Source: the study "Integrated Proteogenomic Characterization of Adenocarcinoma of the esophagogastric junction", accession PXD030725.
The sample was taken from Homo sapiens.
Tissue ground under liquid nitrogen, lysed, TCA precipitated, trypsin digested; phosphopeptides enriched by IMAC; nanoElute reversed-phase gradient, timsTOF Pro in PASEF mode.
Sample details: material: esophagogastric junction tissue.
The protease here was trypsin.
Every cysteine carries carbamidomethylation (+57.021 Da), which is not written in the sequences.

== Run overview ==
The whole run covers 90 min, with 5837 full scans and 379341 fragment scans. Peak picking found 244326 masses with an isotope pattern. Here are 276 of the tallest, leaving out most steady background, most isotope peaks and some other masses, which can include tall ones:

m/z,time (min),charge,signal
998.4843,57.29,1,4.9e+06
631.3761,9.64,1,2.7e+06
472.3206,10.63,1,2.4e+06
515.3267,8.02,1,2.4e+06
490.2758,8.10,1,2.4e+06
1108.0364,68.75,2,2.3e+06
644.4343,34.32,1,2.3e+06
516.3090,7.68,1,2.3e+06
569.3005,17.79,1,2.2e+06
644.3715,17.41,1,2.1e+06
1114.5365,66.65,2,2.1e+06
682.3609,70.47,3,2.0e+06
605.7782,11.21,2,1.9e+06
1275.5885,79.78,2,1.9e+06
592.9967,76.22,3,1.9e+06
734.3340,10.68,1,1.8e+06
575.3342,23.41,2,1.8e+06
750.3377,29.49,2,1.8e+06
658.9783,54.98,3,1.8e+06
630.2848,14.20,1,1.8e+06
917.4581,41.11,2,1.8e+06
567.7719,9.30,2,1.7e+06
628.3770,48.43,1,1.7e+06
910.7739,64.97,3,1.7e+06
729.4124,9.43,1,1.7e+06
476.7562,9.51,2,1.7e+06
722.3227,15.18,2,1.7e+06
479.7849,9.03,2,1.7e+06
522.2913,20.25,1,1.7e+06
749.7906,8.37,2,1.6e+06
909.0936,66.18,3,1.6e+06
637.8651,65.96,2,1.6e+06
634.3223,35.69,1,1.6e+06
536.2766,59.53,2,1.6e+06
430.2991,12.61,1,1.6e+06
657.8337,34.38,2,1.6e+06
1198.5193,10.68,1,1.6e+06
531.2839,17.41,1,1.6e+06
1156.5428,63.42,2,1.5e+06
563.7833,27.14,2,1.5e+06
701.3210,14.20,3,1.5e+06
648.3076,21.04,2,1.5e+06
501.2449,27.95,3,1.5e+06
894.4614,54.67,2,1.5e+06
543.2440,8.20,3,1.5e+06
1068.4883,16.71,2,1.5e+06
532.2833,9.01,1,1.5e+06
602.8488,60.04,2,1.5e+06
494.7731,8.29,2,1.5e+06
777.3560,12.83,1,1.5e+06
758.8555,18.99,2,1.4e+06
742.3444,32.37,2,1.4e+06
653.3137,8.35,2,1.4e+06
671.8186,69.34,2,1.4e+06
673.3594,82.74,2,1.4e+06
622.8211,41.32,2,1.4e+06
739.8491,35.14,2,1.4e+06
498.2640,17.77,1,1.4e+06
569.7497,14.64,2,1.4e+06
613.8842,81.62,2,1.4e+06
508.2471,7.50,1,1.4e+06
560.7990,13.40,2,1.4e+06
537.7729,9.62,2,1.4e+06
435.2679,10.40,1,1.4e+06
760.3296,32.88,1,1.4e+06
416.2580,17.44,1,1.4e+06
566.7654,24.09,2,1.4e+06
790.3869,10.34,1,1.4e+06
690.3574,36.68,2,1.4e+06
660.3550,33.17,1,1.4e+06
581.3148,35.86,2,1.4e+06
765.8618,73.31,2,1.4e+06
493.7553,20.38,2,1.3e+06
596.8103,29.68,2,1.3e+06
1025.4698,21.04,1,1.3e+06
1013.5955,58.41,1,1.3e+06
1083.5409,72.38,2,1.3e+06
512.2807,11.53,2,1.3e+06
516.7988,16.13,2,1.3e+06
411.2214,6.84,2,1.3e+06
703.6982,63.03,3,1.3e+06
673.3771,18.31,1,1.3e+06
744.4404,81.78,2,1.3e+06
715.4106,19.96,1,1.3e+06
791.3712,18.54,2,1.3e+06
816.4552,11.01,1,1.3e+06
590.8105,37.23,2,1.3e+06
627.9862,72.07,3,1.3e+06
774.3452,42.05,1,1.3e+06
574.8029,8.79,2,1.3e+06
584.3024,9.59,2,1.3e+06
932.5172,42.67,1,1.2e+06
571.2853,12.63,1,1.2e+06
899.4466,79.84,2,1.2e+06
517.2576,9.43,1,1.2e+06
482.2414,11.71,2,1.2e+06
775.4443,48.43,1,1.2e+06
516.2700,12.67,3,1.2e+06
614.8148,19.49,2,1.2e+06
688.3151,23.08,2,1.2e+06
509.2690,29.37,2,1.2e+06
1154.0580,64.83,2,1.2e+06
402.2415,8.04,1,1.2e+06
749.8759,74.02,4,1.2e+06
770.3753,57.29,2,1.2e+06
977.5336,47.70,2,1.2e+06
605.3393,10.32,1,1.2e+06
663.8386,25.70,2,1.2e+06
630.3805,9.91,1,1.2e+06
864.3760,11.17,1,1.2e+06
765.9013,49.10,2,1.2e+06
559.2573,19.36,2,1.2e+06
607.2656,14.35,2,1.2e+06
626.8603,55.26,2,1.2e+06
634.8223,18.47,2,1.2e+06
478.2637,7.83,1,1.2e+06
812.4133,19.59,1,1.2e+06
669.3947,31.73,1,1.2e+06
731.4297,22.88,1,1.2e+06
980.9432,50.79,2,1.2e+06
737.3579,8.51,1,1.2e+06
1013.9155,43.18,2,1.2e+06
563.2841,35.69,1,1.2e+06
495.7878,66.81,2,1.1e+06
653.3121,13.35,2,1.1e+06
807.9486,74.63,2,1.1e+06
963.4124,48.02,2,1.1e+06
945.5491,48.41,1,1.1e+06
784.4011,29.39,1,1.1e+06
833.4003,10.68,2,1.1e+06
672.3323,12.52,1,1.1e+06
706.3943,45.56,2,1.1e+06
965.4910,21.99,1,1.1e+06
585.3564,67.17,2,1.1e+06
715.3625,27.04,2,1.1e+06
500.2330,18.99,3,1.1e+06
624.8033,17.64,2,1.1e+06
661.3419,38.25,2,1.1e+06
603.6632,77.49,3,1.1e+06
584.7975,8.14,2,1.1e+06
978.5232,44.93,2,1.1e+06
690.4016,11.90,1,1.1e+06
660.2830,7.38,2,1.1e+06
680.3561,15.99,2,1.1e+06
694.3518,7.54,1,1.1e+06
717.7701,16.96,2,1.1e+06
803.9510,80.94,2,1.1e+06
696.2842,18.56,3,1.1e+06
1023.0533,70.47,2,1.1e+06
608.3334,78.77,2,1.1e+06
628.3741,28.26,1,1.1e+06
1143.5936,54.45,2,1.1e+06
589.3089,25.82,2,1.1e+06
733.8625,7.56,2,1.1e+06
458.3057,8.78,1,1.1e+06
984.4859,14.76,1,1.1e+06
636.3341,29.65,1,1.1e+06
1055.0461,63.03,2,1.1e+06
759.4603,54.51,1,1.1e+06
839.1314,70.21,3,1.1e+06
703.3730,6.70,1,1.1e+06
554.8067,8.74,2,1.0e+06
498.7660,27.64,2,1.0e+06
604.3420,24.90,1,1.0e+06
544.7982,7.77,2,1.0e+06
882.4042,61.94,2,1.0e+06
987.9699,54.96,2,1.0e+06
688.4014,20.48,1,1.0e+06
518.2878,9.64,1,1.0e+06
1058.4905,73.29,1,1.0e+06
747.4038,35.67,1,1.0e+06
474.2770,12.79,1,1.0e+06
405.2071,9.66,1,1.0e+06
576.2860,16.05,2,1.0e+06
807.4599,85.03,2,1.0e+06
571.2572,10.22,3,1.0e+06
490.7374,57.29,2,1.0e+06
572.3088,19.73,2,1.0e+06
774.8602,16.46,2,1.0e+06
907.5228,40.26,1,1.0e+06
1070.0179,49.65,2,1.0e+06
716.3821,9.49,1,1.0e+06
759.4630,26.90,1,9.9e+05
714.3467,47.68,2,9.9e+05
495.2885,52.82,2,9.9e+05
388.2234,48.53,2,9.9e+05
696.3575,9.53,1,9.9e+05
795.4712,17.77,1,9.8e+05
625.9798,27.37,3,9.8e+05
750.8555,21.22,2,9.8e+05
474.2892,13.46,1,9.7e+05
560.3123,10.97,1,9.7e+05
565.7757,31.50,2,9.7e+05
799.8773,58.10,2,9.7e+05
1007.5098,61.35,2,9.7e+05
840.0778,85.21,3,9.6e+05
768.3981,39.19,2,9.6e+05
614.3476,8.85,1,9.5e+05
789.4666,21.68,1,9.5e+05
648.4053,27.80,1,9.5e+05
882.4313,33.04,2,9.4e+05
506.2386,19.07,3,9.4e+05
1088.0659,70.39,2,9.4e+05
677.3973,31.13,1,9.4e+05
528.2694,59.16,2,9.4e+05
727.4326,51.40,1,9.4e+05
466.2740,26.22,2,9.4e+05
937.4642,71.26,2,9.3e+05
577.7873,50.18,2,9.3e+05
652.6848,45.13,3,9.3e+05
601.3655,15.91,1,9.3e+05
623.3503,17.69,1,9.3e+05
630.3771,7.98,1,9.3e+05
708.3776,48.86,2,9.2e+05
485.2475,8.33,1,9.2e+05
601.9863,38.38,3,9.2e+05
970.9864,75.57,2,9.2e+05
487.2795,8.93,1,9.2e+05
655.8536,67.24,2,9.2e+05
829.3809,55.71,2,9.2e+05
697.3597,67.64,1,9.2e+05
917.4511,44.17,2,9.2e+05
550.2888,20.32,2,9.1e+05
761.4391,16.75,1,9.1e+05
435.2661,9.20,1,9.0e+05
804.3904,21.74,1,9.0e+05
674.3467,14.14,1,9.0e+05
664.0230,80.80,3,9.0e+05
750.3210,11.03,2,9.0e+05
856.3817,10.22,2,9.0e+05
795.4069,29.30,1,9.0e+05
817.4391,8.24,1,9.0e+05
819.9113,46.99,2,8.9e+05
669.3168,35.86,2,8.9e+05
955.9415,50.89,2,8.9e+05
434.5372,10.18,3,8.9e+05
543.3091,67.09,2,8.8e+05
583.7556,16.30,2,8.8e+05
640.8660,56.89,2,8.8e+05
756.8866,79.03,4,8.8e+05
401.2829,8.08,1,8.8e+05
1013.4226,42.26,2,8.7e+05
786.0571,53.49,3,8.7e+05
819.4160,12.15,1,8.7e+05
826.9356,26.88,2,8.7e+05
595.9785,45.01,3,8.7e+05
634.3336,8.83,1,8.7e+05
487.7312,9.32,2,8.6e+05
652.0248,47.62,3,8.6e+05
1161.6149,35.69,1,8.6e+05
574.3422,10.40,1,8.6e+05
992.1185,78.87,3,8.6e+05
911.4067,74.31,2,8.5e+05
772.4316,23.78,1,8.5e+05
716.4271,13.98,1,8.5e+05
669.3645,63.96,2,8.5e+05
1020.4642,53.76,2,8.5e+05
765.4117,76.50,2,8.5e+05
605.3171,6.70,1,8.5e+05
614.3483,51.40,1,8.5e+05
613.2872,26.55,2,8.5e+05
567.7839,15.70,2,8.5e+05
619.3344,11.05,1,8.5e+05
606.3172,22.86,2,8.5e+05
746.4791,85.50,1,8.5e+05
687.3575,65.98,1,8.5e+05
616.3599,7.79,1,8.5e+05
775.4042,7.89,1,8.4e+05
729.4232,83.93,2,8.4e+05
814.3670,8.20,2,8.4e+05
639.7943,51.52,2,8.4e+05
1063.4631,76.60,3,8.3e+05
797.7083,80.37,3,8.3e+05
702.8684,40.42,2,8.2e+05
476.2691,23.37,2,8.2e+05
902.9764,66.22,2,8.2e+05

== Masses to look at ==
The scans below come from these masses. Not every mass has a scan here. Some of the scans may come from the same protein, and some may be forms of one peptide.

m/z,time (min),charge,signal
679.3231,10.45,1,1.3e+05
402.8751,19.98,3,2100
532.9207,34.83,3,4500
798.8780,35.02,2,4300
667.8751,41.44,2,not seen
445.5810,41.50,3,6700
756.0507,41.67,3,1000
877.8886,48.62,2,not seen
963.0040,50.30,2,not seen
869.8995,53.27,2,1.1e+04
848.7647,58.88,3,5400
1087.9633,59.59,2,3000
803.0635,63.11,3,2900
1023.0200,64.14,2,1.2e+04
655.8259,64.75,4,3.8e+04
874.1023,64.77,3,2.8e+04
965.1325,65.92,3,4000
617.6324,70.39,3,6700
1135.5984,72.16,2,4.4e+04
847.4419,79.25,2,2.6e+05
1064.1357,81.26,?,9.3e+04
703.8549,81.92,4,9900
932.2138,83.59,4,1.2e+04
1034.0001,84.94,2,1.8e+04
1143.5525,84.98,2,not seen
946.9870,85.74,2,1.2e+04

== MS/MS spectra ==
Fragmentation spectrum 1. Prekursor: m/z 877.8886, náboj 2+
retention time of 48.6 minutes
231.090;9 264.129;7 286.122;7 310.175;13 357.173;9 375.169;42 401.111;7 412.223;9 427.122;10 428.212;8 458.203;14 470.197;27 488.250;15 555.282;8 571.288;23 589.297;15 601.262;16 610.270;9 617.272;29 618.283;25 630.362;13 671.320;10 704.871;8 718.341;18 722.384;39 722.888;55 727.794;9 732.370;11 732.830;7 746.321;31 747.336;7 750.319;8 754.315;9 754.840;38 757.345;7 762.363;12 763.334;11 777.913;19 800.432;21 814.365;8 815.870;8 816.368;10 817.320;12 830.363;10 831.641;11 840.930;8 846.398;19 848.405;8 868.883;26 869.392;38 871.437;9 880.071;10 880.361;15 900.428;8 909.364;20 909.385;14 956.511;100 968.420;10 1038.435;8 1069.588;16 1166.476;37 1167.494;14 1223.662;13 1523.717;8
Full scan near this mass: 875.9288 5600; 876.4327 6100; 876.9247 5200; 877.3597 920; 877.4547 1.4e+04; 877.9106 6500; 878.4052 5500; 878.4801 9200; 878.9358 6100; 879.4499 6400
Proposed peptide: M[Oxidation]VQTLEQYEFCYK
Certainty: 0.99
Source protein: Receptor-type tyrosine-protein phosphatase alpha (PTPRA, P18433) (or a close relative)
Annotated peaks:
310.175 → y2
375.169 → b3
458.203 → b4-H2O
470.197 → y3
571.288 → b5-H2O
589.297 → b5
617.272 → y4
718.341 → b6
746.321 → y5
754.840 → y11^2+
846.398 → b7
868.883 → precursor-H2O^2+
869.392 → precursor-H2O^2+ M+1
909.385 → y6
1166.476 → y8

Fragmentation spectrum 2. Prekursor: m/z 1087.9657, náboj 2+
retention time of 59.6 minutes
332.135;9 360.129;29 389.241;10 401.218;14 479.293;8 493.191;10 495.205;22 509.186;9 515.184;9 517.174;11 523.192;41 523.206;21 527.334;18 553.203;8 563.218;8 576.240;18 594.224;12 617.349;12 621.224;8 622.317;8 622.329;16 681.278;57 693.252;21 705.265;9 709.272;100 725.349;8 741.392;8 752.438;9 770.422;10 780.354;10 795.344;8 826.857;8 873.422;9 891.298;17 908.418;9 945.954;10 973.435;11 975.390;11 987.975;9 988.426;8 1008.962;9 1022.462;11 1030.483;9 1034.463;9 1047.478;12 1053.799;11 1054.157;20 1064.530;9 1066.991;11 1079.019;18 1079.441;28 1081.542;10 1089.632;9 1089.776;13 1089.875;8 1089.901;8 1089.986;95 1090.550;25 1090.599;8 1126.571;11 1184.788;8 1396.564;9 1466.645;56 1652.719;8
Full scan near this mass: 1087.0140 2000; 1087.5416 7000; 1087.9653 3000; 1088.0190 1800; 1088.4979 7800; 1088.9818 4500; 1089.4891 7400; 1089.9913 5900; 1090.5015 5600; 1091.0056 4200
Proposed peptide: CAQYWPDQGCWTYGNIR
Certainty: 0.90
Source protein: Receptor-type tyrosine-protein phosphatase alpha (PTPRA, P18433)
Annotated peaks:
332.135 → a3
360.129 → b3
523.192 → b4
622.329 → y5
681.278 → a5
709.272 → b5
826.857 → y13^2+
1079.441 → precursor-NH3^2+
1466.645 → y12
1652.719 → y13

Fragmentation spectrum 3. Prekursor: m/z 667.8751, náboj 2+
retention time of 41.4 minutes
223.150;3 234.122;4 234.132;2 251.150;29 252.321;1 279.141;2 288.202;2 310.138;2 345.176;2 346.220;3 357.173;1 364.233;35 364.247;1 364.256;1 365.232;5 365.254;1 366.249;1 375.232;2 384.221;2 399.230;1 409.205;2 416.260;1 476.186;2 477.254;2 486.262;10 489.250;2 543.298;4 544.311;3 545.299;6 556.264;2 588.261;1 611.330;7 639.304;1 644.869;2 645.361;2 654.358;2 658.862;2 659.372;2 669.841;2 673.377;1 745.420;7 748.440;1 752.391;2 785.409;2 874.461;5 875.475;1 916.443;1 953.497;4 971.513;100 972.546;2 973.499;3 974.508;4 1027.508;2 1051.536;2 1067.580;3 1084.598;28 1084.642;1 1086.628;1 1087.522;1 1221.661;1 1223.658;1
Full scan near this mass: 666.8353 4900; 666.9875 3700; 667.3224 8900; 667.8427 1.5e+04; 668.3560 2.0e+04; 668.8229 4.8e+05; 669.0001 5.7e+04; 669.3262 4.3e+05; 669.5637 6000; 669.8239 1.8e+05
Proposed peptide: IHLPETVEQLR
Certainty: 0.99
Source protein: Peripheral plasma membrane protein CASK (CASK, O14936)
Annotated peaks:
251.150 → b2
288.202 → y2
346.220 → b3-H2O
357.173 → int(VEQ)
364.233 → b3
399.230 → y3-NH3
416.260 → y3
477.254 → y8-H2O^2+
486.262 → y8^2+
545.299 → y4
611.330 → y10^2+
658.862 → precursor-H2O^2+
745.420 → y6
874.461 → y7
953.497 → y8-H2O
971.513 → y8
1067.580 → y9-NH3
1084.598 → y9
1221.661 → y10

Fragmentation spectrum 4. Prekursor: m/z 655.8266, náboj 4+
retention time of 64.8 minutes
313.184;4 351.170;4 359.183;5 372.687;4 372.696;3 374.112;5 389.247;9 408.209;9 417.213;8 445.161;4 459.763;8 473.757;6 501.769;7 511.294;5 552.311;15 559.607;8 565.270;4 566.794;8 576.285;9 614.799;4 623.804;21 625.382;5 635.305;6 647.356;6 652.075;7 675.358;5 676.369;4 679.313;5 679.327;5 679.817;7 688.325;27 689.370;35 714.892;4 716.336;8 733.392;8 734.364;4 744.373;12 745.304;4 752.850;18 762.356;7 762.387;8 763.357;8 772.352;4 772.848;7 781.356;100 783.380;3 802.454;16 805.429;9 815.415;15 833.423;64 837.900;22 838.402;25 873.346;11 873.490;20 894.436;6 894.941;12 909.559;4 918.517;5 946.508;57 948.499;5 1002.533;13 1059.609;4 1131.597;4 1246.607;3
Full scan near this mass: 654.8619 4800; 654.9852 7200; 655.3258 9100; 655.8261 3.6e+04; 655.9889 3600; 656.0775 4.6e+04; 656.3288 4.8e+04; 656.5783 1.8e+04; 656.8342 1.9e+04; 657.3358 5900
Proposed peptide: VNHPQVSALLGEEDEEALHYLTR
Certainty: 0.99
Source protein: Protein SET (SET, Q01105)
Annotated peaks:
389.247 → y3
408.209 → b8-H2O^2+
417.213 → b8^2+
473.757 → b9^2+
501.769 → y8^2+
552.311 → y4
576.285 → b5
614.799 → y10-H2O^2+
623.804 → y10^2+
647.356 → a6
675.358 → b6
679.327 → y11-H2O^2+
679.817 → y11-NH3^2+
688.325 → y11^2+
689.370 → y5
744.373 → b7-H2O
752.850 → y12^2+
762.387 → b7
772.352 → y13-H2O^2+
772.848 → y13-NH3^2+
781.356 → y13^2+
802.454 → y6
805.429 → a8
815.415 → b8-H2O
833.423 → b8
837.900 → y14^2+
838.402 → y14^2+ M+1
873.490 → y7
894.436 → y15^2+
894.941 → y15^2+ M+1
918.517 → a9
946.508 → b9
1002.533 → y8
1246.607 → y10

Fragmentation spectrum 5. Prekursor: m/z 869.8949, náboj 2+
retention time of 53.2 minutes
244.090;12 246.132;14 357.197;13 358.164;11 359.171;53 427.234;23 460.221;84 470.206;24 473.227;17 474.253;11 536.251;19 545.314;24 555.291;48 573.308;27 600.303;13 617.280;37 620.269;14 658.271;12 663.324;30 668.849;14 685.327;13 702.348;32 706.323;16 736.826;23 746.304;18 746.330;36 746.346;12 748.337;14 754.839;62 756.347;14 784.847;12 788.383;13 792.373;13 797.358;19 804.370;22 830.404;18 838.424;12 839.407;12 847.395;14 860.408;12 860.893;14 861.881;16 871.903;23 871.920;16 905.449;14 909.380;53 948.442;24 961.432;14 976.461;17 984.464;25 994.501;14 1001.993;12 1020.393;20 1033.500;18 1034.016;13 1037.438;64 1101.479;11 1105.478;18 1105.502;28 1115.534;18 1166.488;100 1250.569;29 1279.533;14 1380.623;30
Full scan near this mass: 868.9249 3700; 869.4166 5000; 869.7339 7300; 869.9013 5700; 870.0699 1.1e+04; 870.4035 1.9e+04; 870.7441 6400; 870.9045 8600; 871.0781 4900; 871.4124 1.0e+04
Compared with scan 1, the neutral mass is about 15.99 Da lighter. Recurring here: that scan's y3, y4, y5, y6, y8 and y11^2+. Shifted by that mass: that scan's b5 to 573.308, b6 to 702.348, b7 to 830.404.
Proposed peptide: MVQTLEQYEFCYK
Certainty: 0.99
Source protein: Receptor-type tyrosine-protein phosphatase alpha (PTPRA, P18433) (or a close relative)
Annotated peaks:
359.171 → b3
460.221 → b4
470.206 → y3
545.314 → a5
555.291 → b5-H2O
573.308 → b5
617.280 → y4
685.327 → b6-NH3
702.348 → b6
746.330 → y5
754.839 → y11^2+
804.370 → y12^2+
830.404 → b7
860.893 → precursor-H2O^2+
909.380 → y6
976.461 → b8-NH3
1037.438 → y7
1105.478 → b9-NH3
1166.488 → y8
1380.623 → y10

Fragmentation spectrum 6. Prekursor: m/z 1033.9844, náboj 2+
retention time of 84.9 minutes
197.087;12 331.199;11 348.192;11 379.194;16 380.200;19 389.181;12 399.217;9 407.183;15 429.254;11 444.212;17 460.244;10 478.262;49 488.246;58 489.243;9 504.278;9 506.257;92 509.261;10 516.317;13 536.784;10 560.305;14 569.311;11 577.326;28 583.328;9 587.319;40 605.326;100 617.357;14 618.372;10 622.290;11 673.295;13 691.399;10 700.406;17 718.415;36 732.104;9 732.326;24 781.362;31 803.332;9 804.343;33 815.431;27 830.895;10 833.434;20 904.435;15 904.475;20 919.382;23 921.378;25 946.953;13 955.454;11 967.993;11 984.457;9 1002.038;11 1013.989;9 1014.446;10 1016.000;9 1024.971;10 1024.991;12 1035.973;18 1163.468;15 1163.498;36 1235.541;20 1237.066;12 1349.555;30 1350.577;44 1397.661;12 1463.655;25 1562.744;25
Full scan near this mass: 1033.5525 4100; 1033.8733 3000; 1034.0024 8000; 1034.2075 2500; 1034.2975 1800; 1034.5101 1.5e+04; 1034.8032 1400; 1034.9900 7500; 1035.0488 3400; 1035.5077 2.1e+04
Proposed peptide: TGTFVVIDAMLDMMHTER
Certainty: 0.99
Source protein: Receptor-type tyrosine-protein phosphatase alpha (PTPRA, P18433)
Annotated peaks:
348.192 → int(TFV)
389.181 → b4-H2O
478.262 → a5
488.246 → b5-H2O
506.257 → b5
587.319 → b6-H2O
605.326 → b6
673.295 → y5
700.406 → b7-H2O
718.415 → b7
781.362 → y13^2+
804.343 → y6
815.431 → b8-H2O
830.895 → y14^2+
833.434 → b8
904.435 → y15^2+
904.475 → b9
919.382 → y7
1014.446 → y8-H2O
1024.991 → precursor-H2O^2+
1163.498 → y9
1349.555 → y11

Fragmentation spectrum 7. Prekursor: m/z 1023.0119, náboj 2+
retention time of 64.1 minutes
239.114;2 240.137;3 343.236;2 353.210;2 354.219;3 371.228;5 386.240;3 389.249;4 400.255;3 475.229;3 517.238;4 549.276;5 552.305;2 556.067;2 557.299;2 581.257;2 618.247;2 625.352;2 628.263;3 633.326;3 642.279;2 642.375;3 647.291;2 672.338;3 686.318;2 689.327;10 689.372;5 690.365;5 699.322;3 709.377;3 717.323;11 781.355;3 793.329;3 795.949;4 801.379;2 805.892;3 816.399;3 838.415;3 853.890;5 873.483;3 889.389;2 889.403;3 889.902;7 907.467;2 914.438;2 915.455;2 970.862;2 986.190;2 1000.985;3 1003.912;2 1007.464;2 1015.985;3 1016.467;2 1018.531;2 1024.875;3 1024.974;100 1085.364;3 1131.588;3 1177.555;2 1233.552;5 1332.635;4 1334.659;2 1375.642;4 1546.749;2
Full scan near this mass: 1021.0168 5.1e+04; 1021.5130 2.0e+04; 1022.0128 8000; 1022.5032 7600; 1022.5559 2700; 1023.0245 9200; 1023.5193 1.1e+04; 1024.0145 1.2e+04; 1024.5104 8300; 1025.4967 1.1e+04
Compared with scan 4, this peptide measures about 575.27 Da lighter. The peaks in common include scan 4's y3, y4, y5, y7 and y13^2+.
Proposed peptide: VSALLGEEDEEALHYLTR
Certainty: 0.90
Source protein: Protein SET (SET, Q01105)
Annotated peaks:
240.137 → b3-H2O
353.210 → b4-H2O
371.228 → b4
389.249 → y3
552.305 → y4
672.338 → y5-NH3
689.372 → y5
781.355 → y13^2+
873.483 → y7
914.438 → b9
1131.588 → y9
1375.642 → y11

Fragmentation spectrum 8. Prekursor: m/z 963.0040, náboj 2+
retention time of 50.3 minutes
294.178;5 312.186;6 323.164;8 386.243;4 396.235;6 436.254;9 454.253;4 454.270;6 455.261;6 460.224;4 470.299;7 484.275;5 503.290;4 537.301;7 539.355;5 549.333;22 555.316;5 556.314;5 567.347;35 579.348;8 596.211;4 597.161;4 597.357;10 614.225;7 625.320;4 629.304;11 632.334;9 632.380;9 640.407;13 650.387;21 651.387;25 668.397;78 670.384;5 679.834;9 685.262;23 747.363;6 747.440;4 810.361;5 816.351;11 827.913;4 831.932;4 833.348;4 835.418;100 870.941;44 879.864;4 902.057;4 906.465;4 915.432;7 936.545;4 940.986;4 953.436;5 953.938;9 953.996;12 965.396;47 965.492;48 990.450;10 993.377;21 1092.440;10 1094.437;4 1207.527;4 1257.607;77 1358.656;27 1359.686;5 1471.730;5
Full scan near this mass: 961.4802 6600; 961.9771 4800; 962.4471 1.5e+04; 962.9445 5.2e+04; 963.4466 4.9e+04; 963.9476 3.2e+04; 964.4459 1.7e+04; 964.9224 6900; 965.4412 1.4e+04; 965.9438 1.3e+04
Proposed peptide: IAAPTITPGLNEDESLQR
Certainty: 0.99
Source protein: Peripheral plasma membrane protein CASK (CASK, O14936)
Annotated peaks:
436.254 → b5-H2O
454.270 → b5
503.290 → y4
539.355 → a6
549.333 → b6-H2O
567.347 → b6
629.304 → y11^2+
632.334 → y5
640.407 → a7
650.387 → b7-H2O
668.397 → b7
679.834 → y12^2+
747.363 → y6
747.440 → b8-H2O
835.418 → y15^2+
870.941 → y16^2+
906.465 → y17^2+
953.996 → precursor-H2O^2+
990.450 → y8
1257.607 → y11
1358.656 → y12
1471.730 → y13

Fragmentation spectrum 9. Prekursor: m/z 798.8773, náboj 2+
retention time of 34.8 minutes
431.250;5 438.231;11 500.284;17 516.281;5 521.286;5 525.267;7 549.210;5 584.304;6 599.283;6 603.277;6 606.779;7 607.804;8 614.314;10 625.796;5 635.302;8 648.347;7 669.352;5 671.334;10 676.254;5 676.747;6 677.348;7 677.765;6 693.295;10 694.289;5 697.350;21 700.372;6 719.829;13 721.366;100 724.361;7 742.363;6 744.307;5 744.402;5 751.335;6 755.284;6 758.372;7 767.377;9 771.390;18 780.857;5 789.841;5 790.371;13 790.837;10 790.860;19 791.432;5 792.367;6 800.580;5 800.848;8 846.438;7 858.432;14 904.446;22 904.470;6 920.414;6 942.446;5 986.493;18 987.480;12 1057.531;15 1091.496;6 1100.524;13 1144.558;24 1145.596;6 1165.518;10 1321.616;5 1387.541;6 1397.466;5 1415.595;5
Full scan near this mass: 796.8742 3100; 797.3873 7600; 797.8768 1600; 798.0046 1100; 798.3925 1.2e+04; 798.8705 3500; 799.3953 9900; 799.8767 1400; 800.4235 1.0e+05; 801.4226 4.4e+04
Proposed peptide: KFCIQQVGDMTNR
Certainty: 0.90
Source protein: Receptor-type tyrosine-protein phosphatase alpha (PTPRA, P18433)
Annotated peaks:
677.348 → b5
693.295 → y6
790.371 → precursor-NH3^2+
792.367 → y7
904.470 → b7
920.414 → y8
1144.558 → y10-NH3
1321.616 → y11

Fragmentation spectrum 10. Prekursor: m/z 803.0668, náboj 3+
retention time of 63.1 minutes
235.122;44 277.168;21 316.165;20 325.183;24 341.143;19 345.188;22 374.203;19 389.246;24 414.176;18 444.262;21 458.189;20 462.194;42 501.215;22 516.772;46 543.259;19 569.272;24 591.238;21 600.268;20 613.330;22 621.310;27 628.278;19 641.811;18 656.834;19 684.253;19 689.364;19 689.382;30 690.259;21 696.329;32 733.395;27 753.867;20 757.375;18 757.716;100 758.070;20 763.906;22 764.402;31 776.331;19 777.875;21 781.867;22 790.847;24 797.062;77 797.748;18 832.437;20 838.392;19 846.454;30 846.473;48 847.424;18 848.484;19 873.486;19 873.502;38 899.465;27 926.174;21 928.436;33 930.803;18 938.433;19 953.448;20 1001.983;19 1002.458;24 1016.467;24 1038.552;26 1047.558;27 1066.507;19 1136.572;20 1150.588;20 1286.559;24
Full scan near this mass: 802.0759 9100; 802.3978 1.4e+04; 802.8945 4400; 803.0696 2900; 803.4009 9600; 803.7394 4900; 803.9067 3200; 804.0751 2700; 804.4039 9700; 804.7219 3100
Proposed peptide: HPQVSALLGEEDEEALHYLTR
Certainty: 0.50
Source protein: Protein SET (SET, Q01105), if the peptide is right
Annotated peaks:
235.122 → b2
325.183 → int(PQV)
345.188 → y5^2+
389.246 → y3
516.772 → b10^2+
689.382 → y5
733.395 → b7
757.375 → y20^3+
797.062 → precursor-H2O^3+
846.473 → b8
873.502 → y7
928.436 → b17^2+
1066.507 → b19^2+

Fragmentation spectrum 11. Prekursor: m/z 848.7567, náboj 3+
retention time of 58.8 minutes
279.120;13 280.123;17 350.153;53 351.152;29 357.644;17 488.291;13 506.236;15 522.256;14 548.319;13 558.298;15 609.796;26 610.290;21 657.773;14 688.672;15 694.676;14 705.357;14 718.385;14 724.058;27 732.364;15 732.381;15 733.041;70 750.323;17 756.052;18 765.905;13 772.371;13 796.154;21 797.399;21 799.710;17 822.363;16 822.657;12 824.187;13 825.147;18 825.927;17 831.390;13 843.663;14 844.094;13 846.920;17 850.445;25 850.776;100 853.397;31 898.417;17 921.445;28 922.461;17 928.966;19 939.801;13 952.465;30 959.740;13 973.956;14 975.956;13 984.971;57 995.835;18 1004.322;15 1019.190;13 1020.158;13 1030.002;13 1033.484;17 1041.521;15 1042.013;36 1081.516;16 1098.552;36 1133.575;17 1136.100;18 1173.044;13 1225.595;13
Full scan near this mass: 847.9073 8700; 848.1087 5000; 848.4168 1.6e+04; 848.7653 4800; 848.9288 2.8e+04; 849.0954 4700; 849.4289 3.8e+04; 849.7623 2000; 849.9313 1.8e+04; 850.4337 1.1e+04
Proposed peptide: FMALLQTHDVVAHEVYSDEALR
Certainty: 0.90
Source protein: Peripheral plasma membrane protein CASK (CASK, O14936)
Annotated peaks:
279.120 → b2
350.153 → b3
488.291 → y4
609.796 → y10^2+
732.381 → b13^2+
756.052 → y20^3+
853.397 → y7
952.465 → y8
975.956 → y17-H2O^2+
984.971 → y17^2+
1041.521 → y18^2+
1042.013 → y18^2+ M+1
1081.516 → y9
1133.575 → y20^2+

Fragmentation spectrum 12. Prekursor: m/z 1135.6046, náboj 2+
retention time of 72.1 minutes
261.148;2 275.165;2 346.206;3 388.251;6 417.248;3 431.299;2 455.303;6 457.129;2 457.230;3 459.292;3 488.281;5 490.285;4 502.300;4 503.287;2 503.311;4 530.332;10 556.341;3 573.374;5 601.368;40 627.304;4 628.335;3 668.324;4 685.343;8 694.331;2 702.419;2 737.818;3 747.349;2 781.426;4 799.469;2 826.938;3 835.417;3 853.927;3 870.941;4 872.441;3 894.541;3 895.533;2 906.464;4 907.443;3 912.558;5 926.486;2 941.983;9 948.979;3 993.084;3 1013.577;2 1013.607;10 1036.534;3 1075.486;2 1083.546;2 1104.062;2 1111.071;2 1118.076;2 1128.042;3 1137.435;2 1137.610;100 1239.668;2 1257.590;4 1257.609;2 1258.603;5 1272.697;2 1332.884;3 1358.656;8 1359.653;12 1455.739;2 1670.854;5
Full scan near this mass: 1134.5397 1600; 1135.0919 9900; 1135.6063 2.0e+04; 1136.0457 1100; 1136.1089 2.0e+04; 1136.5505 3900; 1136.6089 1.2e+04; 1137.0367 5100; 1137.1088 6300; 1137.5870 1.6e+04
Against scan 8, the neutral mass is about 345.20 Da heavier. Recurring here: that scan's y4, y6, y11, y12, y15^2+, y16^2+ and y17^2+. Moved by the same mass: that scan's b5 to 799.469 (b8 here), b6 to 912.558 (b9 here), b7 to 1013.607 (b10 here).
Proposed peptide: VVFIAAPTITPGLNEDESLQR
Certainty: 0.99
Source protein: Peripheral plasma membrane protein CASK (CASK, O14936)
Annotated peaks:
346.206 → b3
431.299 → a4
459.292 → b4
503.287 → y4
530.332 → b5
573.374 → a6
601.368 → b6
747.349 → y6
799.469 → b8
835.417 → y15^2+
870.941 → y16^2+
894.541 → b9-H2O
906.464 → y17^2+
912.558 → b9
1013.607 → b10
1036.534 → y19^2+
1257.609 → y11
1358.656 → y12
1359.653 → y12 M+1

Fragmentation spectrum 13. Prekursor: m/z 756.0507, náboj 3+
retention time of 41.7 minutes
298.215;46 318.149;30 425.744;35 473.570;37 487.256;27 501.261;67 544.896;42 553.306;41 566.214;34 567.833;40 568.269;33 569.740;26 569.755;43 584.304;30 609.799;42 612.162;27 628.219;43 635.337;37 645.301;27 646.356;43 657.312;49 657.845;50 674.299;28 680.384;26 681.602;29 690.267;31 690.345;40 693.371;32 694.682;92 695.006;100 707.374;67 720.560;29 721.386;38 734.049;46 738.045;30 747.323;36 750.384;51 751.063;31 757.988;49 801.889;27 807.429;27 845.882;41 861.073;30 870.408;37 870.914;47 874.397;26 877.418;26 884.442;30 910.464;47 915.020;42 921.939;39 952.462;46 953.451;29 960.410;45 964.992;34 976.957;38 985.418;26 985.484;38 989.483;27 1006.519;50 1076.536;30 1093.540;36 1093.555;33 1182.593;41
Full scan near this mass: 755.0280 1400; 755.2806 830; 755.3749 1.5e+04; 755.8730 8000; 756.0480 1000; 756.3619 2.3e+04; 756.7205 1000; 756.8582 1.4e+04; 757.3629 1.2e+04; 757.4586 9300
Proposed peptide: ALLQTHDVVAHEVYSDEALR
Certainty: 0.70
Source protein: Peripheral plasma membrane protein CASK (CASK, O14936), if the peptide is right
Annotated peaks:
298.215 → b3
609.799 → y10^2+
645.301 → y11^2+
646.356 → b6-H2O
657.845 → b12^2+
690.345 → y6
694.682 → y18^3+
707.374 → b13^2+
750.384 → precursor-NH3^3+
801.889 → y14^2+
870.408 → y15^2+
870.914 → y15^2+ M+1
952.462 → y8

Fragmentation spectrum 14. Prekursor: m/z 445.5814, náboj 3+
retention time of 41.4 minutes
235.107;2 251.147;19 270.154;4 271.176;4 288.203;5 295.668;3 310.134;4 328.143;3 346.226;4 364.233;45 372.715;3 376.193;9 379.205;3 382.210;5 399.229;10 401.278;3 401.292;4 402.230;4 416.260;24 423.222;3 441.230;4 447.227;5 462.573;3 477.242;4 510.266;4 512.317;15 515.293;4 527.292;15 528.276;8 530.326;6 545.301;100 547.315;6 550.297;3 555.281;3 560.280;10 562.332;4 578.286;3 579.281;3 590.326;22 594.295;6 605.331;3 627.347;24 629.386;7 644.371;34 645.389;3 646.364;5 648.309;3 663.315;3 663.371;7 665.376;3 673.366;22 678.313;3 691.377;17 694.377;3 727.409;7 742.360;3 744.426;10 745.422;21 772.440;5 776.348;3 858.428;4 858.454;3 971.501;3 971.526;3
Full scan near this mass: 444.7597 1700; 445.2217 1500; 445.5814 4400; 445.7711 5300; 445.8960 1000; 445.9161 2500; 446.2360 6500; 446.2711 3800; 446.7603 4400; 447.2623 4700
Same neutral mass as scan 3, at another charge and at about the same time. Shared peaks include that scan's b2, b3, y2, y3, y4, y6 and y8.
Proposed peptide: IHLPETVEQLR
Certainty: 0.99
Source protein: Peripheral plasma membrane protein CASK (CASK, O14936)
Annotated peaks:
251.147 → b2
271.176 → y2-NH3
288.203 → y2
295.668 → b5^2+
346.226 → b3-H2O
364.233 → b3
399.229 → y3-NH3
416.260 → y3
441.230 → int(LPET)
477.242 → int(HLPE)
527.292 → y4-H2O
528.276 → y4-NH3
545.301 → y4
562.332 → a5
590.326 → b5
627.347 → y5-NH3
644.371 → y5
673.366 → b6-H2O
691.377 → b6
727.409 → y6-H2O
745.422 → y6
772.440 → b7-H2O
971.526 → y8

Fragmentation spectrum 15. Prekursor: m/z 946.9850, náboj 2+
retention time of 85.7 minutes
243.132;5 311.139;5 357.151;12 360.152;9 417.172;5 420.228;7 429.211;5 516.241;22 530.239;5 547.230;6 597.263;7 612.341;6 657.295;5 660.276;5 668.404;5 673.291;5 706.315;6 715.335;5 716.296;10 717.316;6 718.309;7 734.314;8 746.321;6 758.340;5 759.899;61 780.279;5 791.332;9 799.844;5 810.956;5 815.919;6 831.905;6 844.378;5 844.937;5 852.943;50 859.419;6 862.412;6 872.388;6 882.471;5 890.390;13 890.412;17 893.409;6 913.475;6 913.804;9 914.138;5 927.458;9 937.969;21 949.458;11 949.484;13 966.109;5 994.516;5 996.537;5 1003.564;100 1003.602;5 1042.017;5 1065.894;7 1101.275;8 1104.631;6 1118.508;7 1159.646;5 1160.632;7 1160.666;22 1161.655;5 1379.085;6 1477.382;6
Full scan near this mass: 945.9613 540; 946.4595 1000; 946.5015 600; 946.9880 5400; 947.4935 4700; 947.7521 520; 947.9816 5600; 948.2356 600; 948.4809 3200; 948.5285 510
Proposed peptide: TSWPDFGVPFTPIGMLK
Certainty: 0.75
Source protein: Receptor-type tyrosine-protein phosphatase alpha (PTPRA, P18433) (or a close relative), if the peptide is right
Annotated peaks:
357.151 → b3-H2O
360.152 → int(PDF)
516.241 → int(PDFGV)
706.315 → a6
716.296 → b6-H2O
734.314 → b6
759.899 → y14^2+
791.332 → b7
852.943 → y15^2+
862.412 → a8
872.388 → b8-H2O
890.412 → b8
937.969 → precursor-H2O^2+
1003.564 → y9
1159.646 → y11

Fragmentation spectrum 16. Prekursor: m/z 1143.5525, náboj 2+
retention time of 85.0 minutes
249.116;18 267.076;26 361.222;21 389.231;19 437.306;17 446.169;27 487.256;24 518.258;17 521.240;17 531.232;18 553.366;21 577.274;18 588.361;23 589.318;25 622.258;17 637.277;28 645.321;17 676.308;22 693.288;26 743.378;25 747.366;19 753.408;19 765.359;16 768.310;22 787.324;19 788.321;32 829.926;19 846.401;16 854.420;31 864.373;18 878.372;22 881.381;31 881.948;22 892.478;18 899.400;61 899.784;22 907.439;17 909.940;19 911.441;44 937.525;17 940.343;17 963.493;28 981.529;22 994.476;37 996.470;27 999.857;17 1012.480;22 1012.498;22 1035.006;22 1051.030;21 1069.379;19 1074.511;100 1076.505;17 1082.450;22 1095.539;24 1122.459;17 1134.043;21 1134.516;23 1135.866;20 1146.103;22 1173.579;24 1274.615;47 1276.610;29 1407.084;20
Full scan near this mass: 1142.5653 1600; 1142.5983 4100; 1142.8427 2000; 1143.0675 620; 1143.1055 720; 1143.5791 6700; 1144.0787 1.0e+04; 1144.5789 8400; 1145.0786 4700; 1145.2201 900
Proposed peptide: TFSTSMMLLTVYGGYLCSVR
Certainty: 0.90
Source protein: Cytochrome c oxidase assembly protein COX14 (COX14, Q96I36)
Annotated peaks:
361.222 → y3
637.277 → b6-H2O
768.310 → b7-H2O
854.420 → y7
881.381 → b8-H2O
881.948 → y15^2+
899.400 → b8
911.441 → y8
994.476 → b9-H2O
1012.480 → b9
1074.511 → y9
1095.539 → b10-H2O
1173.579 → y10
1274.615 → y11

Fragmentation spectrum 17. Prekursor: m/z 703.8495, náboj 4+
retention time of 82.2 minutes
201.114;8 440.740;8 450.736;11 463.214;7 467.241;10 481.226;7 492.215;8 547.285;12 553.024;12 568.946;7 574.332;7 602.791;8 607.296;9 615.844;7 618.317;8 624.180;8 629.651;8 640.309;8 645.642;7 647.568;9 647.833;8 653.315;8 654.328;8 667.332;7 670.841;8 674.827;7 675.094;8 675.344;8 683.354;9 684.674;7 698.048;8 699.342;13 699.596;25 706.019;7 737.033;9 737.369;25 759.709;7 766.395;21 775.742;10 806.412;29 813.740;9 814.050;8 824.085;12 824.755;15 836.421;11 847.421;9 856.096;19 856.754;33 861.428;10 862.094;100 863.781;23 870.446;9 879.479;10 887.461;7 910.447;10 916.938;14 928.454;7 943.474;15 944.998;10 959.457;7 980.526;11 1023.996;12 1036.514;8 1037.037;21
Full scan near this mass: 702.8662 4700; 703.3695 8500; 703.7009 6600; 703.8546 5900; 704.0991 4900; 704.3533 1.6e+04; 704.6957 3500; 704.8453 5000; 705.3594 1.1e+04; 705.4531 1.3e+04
Proposed peptide: DLDFLHSVFQDQHLHTLLDLYDK
Certainty: 0.90
Source protein: Peripheral plasma membrane protein CASK (CASK, O14936)
Annotated peaks:
615.844 → y10^2+
653.315 → y5
675.094 → y22^4+
675.344 → y22^4+ M+1
699.342 → precursor-H2O^4+
699.596 → precursor-NH3^4+
737.033 → y18^3+
766.395 → y6
861.428 → y14-NH3^2+
862.094 → y21^3+
879.479 → y7
916.938 → b15^2+
943.474 → y15^2+
980.526 → y8
1023.996 → b17^2+
1036.514 → y17^2+

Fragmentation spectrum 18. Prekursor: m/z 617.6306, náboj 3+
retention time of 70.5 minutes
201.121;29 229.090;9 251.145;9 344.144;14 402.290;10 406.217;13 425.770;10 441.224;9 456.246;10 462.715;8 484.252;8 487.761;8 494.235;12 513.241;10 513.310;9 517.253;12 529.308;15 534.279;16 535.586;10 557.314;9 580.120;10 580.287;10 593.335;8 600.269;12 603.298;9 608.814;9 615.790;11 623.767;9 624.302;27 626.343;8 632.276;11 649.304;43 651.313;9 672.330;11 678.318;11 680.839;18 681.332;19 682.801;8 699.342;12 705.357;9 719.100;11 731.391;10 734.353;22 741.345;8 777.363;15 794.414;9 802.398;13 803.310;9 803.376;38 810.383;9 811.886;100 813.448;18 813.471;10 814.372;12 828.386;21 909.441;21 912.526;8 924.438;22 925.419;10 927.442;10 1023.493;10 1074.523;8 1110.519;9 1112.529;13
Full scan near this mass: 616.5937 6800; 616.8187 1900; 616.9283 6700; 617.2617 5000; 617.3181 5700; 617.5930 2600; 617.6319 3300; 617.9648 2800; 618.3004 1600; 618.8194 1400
Proposed peptide: DLDFLHSVFQDQHLH
Certainty: 0.99
Source protein: Peripheral plasma membrane protein CASK (CASK, O14936)
Annotated peaks:
201.121 → a2
344.144 → b3
406.217 → y3
462.715 → y7^2+
494.235 → int(DQHL)
513.241 → int(DFLH)
517.253 → y4-NH3
534.279 → y4
615.790 → y10-NH3^2+
624.302 → y10^2+
632.276 → y5-NH3
649.304 → y5
672.330 → y11-NH3^2+
680.839 → y11^2+
741.345 → b6
777.363 → y6
803.376 → y13-NH3^2+
810.383 → b7-H2O
811.886 → y13^2+
828.386 → b7
909.441 → b8-H2O
924.438 → y7
927.442 → b8
1023.493 → y8
1074.523 → b9
1110.519 → y9

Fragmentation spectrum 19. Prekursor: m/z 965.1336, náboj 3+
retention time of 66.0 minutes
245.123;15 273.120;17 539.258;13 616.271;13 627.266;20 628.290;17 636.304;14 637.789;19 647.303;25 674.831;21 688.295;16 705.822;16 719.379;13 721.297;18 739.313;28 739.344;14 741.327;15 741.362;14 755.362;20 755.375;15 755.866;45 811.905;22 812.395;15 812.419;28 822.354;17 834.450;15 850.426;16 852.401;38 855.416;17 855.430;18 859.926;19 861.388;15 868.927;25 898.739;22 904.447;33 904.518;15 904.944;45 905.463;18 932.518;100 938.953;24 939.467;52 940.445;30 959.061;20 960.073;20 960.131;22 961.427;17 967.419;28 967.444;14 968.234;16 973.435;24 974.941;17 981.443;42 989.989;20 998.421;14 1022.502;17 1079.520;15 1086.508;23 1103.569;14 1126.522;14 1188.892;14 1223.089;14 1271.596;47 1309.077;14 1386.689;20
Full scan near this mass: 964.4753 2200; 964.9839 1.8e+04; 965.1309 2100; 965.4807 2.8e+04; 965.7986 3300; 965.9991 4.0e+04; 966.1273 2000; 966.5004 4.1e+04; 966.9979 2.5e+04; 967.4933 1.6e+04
Proposed peptide: VHLTPVEGVPDSDYINASFIN[Deamidated]GYQEK
Certainty: 0.70
Source protein: Receptor-type tyrosine-protein phosphatase alpha (PTPRA, P18433), if the peptide is right
Annotated peaks:
273.120 → int(NAS)
636.304 → y11^2+
739.313 → y6
755.362 → b14^2+
811.905 → b15^2+
852.401 → y7
859.926 → b16-H2O^2+
868.927 → b16^2+
904.447 → b17^2+
904.518 → a9
904.944 → b17^2+ M+1
932.518 → b9
938.953 → b18-H2O^2+
981.443 → y17^2+
1086.508 → y9
1271.596 → y11

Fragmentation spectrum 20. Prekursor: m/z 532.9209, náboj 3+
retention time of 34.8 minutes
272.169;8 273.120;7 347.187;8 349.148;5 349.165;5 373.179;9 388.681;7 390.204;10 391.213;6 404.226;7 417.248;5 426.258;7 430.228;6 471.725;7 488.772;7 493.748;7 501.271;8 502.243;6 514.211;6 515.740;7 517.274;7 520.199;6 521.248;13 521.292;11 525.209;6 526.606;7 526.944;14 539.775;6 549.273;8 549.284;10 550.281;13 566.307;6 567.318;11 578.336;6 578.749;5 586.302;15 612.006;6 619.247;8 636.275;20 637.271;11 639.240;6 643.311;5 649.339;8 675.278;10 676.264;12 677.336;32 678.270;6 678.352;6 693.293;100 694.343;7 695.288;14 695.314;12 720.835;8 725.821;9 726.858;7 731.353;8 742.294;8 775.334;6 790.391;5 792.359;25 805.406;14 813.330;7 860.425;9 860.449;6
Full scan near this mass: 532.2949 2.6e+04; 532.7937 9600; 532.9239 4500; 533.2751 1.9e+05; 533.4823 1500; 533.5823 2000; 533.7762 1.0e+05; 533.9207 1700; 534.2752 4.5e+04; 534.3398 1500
Same neutral mass as scan 9, at another charge and at about the same time. Shared peaks include scan 9's b5, y6 and y7.
Proposed peptide: KFCIQQVGDMTNR
Certainty: 0.99
Source protein: Receptor-type tyrosine-protein phosphatase alpha (PTPRA, P18433)
Annotated peaks:
373.179 → y3-NH3
390.204 → y3
515.740 → y9-H2O^2+
521.248 → y4
549.284 → b4
619.247 → y5-NH3
636.275 → y5
675.278 → y6-H2O
676.264 → y6-NH3
677.336 → b5
693.293 → y6
725.821 → y12-H2O^2+
775.334 → y7-NH3
792.359 → y7
805.406 → b6

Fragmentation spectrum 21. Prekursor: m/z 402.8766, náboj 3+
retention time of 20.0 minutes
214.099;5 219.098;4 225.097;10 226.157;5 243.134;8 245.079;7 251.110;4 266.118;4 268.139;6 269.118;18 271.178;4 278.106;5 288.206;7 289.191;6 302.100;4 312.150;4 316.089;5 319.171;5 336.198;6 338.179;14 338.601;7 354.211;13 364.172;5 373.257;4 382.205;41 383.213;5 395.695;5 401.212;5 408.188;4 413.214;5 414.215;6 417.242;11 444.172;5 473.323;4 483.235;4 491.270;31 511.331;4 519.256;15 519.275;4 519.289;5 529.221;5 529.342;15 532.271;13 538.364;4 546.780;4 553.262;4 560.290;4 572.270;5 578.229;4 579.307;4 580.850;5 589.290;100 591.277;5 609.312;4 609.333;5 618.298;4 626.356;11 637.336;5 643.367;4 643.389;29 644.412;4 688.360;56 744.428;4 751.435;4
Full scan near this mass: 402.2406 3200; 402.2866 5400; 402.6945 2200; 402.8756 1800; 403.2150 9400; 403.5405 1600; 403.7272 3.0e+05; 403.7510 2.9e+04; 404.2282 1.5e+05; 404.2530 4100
Proposed peptide: QGT[Dehydrated]LHVGDEIR
Certainty: 0.85
Source protein: Peripheral plasma membrane protein CASK (CASK, O14936)
Annotated peaks:
243.134 → int(EI)
251.110 → b3-H2O
271.178 → y2-NH3
288.206 → y2
302.100 → int(GDE)
338.179 → b7^2+
354.211 → a4
382.205 → b4
395.695 → b8^2+
413.214 → y7^2+
417.242 → y3
491.270 → a5
519.275 → b5
532.271 → y4
572.270 → y5-NH3
589.290 → y5
688.360 → y6

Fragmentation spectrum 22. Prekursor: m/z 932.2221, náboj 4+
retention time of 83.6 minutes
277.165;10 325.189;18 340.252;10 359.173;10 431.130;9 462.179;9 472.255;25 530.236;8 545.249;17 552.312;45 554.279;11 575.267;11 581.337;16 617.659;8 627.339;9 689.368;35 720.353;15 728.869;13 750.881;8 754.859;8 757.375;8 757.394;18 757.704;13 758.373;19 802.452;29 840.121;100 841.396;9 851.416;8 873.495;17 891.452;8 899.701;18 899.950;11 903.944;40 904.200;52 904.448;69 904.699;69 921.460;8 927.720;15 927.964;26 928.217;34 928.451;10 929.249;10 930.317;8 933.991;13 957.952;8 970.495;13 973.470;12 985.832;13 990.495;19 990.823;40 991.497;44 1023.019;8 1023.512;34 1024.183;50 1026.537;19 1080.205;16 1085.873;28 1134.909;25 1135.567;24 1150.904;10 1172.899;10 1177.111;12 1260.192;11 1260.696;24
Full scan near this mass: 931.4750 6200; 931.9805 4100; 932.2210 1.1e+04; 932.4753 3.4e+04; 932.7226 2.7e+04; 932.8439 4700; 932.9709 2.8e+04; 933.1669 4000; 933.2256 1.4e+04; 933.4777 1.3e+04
Against scan 4, the neutral mass is about 1105.58 Da heavier. Recurring here: that scan's y4, y5, y6 and y7. Shifted by that mass, divided by the ion's charge: that scan's b9^2+ to 1026.537 (b18^2+ here).
Proposed peptide: IPNFWVTTFVNHPQVSALLGEEDEEALHYLTR
Certainty: 0.90
Source protein: Protein SET (SET, Q01105)
Annotated peaks:
325.189 → b3
359.173 → int(PNF)
472.255 → b4
545.249 → int(PNFW)
552.312 → y4
689.368 → y5
720.353 → b12-NH3^2+
728.869 → b12^2+
757.375 → y20^3+
757.394 → b6
757.704 → y20^3+ M+1
802.452 → y6
873.495 → y7
903.944 → y31^4+
904.200 → y31^4+ M+1
904.448 → y31^4+ M+2
904.699 → y31^4+ M+3
921.460 → y16-NH3^2+
927.720 → precursor-H2O^4+
927.964 → precursor-NH3^4+
928.217 → precursor-NH3^4+ M+1
973.470 → y17^2+
990.495 → y26^3+
990.823 → y26^3+ M+1
1023.019 → y18^2+
1023.512 → y27^3+
1026.537 → b18^2+
1135.567 → y20^2+
1150.904 → b30^3+

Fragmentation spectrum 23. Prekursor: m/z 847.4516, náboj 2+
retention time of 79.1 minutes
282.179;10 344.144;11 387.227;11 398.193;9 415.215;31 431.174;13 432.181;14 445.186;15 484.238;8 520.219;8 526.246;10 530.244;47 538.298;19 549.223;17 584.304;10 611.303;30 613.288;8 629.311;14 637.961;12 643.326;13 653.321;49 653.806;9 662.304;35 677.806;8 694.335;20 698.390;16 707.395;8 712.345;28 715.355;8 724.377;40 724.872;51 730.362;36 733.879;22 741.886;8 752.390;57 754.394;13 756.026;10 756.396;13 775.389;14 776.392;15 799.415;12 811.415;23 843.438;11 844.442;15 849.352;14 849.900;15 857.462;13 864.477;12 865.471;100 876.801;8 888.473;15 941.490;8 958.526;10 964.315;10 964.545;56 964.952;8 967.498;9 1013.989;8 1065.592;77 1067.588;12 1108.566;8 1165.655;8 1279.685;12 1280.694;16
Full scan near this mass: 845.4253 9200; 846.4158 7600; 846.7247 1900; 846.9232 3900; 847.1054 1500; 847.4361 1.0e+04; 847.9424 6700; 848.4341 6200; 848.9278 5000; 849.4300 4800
Proposed peptide: VSVEDVTVLVDYTVR
Certainty: 0.99
Source protein: Receptor-type tyrosine-protein phosphatase alpha (PTPRA, P18433)
Annotated peaks:
344.144 → int(VED)
415.215 → b4
431.174 → int(SVED)
530.244 → b5
538.298 → y4
611.303 → b6-H2O
629.311 → b6
653.321 → y5
712.345 → b7-H2O
730.362 → b7
752.390 → y6
754.394 → y13^2+
811.415 → b8-H2O
865.471 → y7
964.545 → y8
1065.592 → y9
1279.685 → y11
1280.694 → y11 M+1

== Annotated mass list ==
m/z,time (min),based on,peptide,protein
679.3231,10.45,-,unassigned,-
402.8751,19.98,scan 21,QGT[Dehydrated]LHVGDEIR,CASK
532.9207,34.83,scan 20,KFCIQQVGDMTNR,PTPRA
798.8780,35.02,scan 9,KFCIQQVGDMTNR,PTPRA
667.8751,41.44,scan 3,IHLPETVEQLR,CASK
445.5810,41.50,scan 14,IHLPETVEQLR,CASK
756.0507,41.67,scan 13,ALLQTHDVVAHEVYSDEALR (uncertain),"CASK, if the peptide is right"
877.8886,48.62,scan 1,M[Oxidation]VQTLEQYEFCYK,PTPRA (or a close relative)
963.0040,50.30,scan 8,IAAPTITPGLNEDESLQR,CASK
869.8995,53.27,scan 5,MVQTLEQYEFCYK,PTPRA (or a close relative)
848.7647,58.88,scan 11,FMALLQTHDVVAHEVYSDEALR,CASK
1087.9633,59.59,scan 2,CAQYWPDQGCWTYGNIR,PTPRA
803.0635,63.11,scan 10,HPQVSALLGEEDEEALHYLTR (only a guess),"SET, if the peptide is right"
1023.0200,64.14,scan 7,VSALLGEEDEEALHYLTR,SET
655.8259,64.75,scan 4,VNHPQVSALLGEEDEEALHYLTR,SET
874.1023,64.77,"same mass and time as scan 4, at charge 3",VNHPQVSALLGEEDEEALHYLTR,SET
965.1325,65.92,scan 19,VHLTPVEGVPDSDYINASFIN[Deamidated]GYQEK (uncertain),"PTPRA, if the peptide is right"
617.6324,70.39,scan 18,DLDFLHSVFQDQHLH,CASK
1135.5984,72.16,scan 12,VVFIAAPTITPGLNEDESLQR,CASK
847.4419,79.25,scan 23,VSVEDVTVLVDYTVR,PTPRA
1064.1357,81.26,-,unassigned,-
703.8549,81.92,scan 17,DLDFLHSVFQDQHLHTLLDLYDK,CASK
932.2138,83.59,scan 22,IPNFWVTTFVNHPQVSALLGEEDEEALHYLTR,SET
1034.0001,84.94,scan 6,TGTFVVIDAMLDMMHTER,PTPRA
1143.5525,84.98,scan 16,TFSTSMMLLTVYGGYLCSVR,COX14
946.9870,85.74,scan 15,TSWPDFGVPFTPIGMLK (uncertain),"PTPRA (or a close relative), if the peptide is right"

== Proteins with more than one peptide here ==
- Scans 1, 2, 5, 6, 9, 20 and 23: 5 peptides of Receptor-type tyrosine-protein phosphatase alpha (PTPRA, P18433). These scans cover residues 350-394, 449-466 and 774-786 of its 802 residues. 1 of the peptides could also come from a close relative. Scans 15 and 19 may belong here too.
- Scans 3, 8, 11, 12, 14, 17, 18 and 21: 7 peptides of Peripheral plasma membrane protein CASK (CASK, O14936). These scans cover residues 286-296, 367-389, 437-458, 527-537 and 854-874 of its 926 residues. Scan 13 may belong here too.
- Scans 4, 7 and 22: 3 peptides of Protein SET (SET, Q01105). These scans cover residues 91-122 of its 290 residues. Scan 10 may belong here too.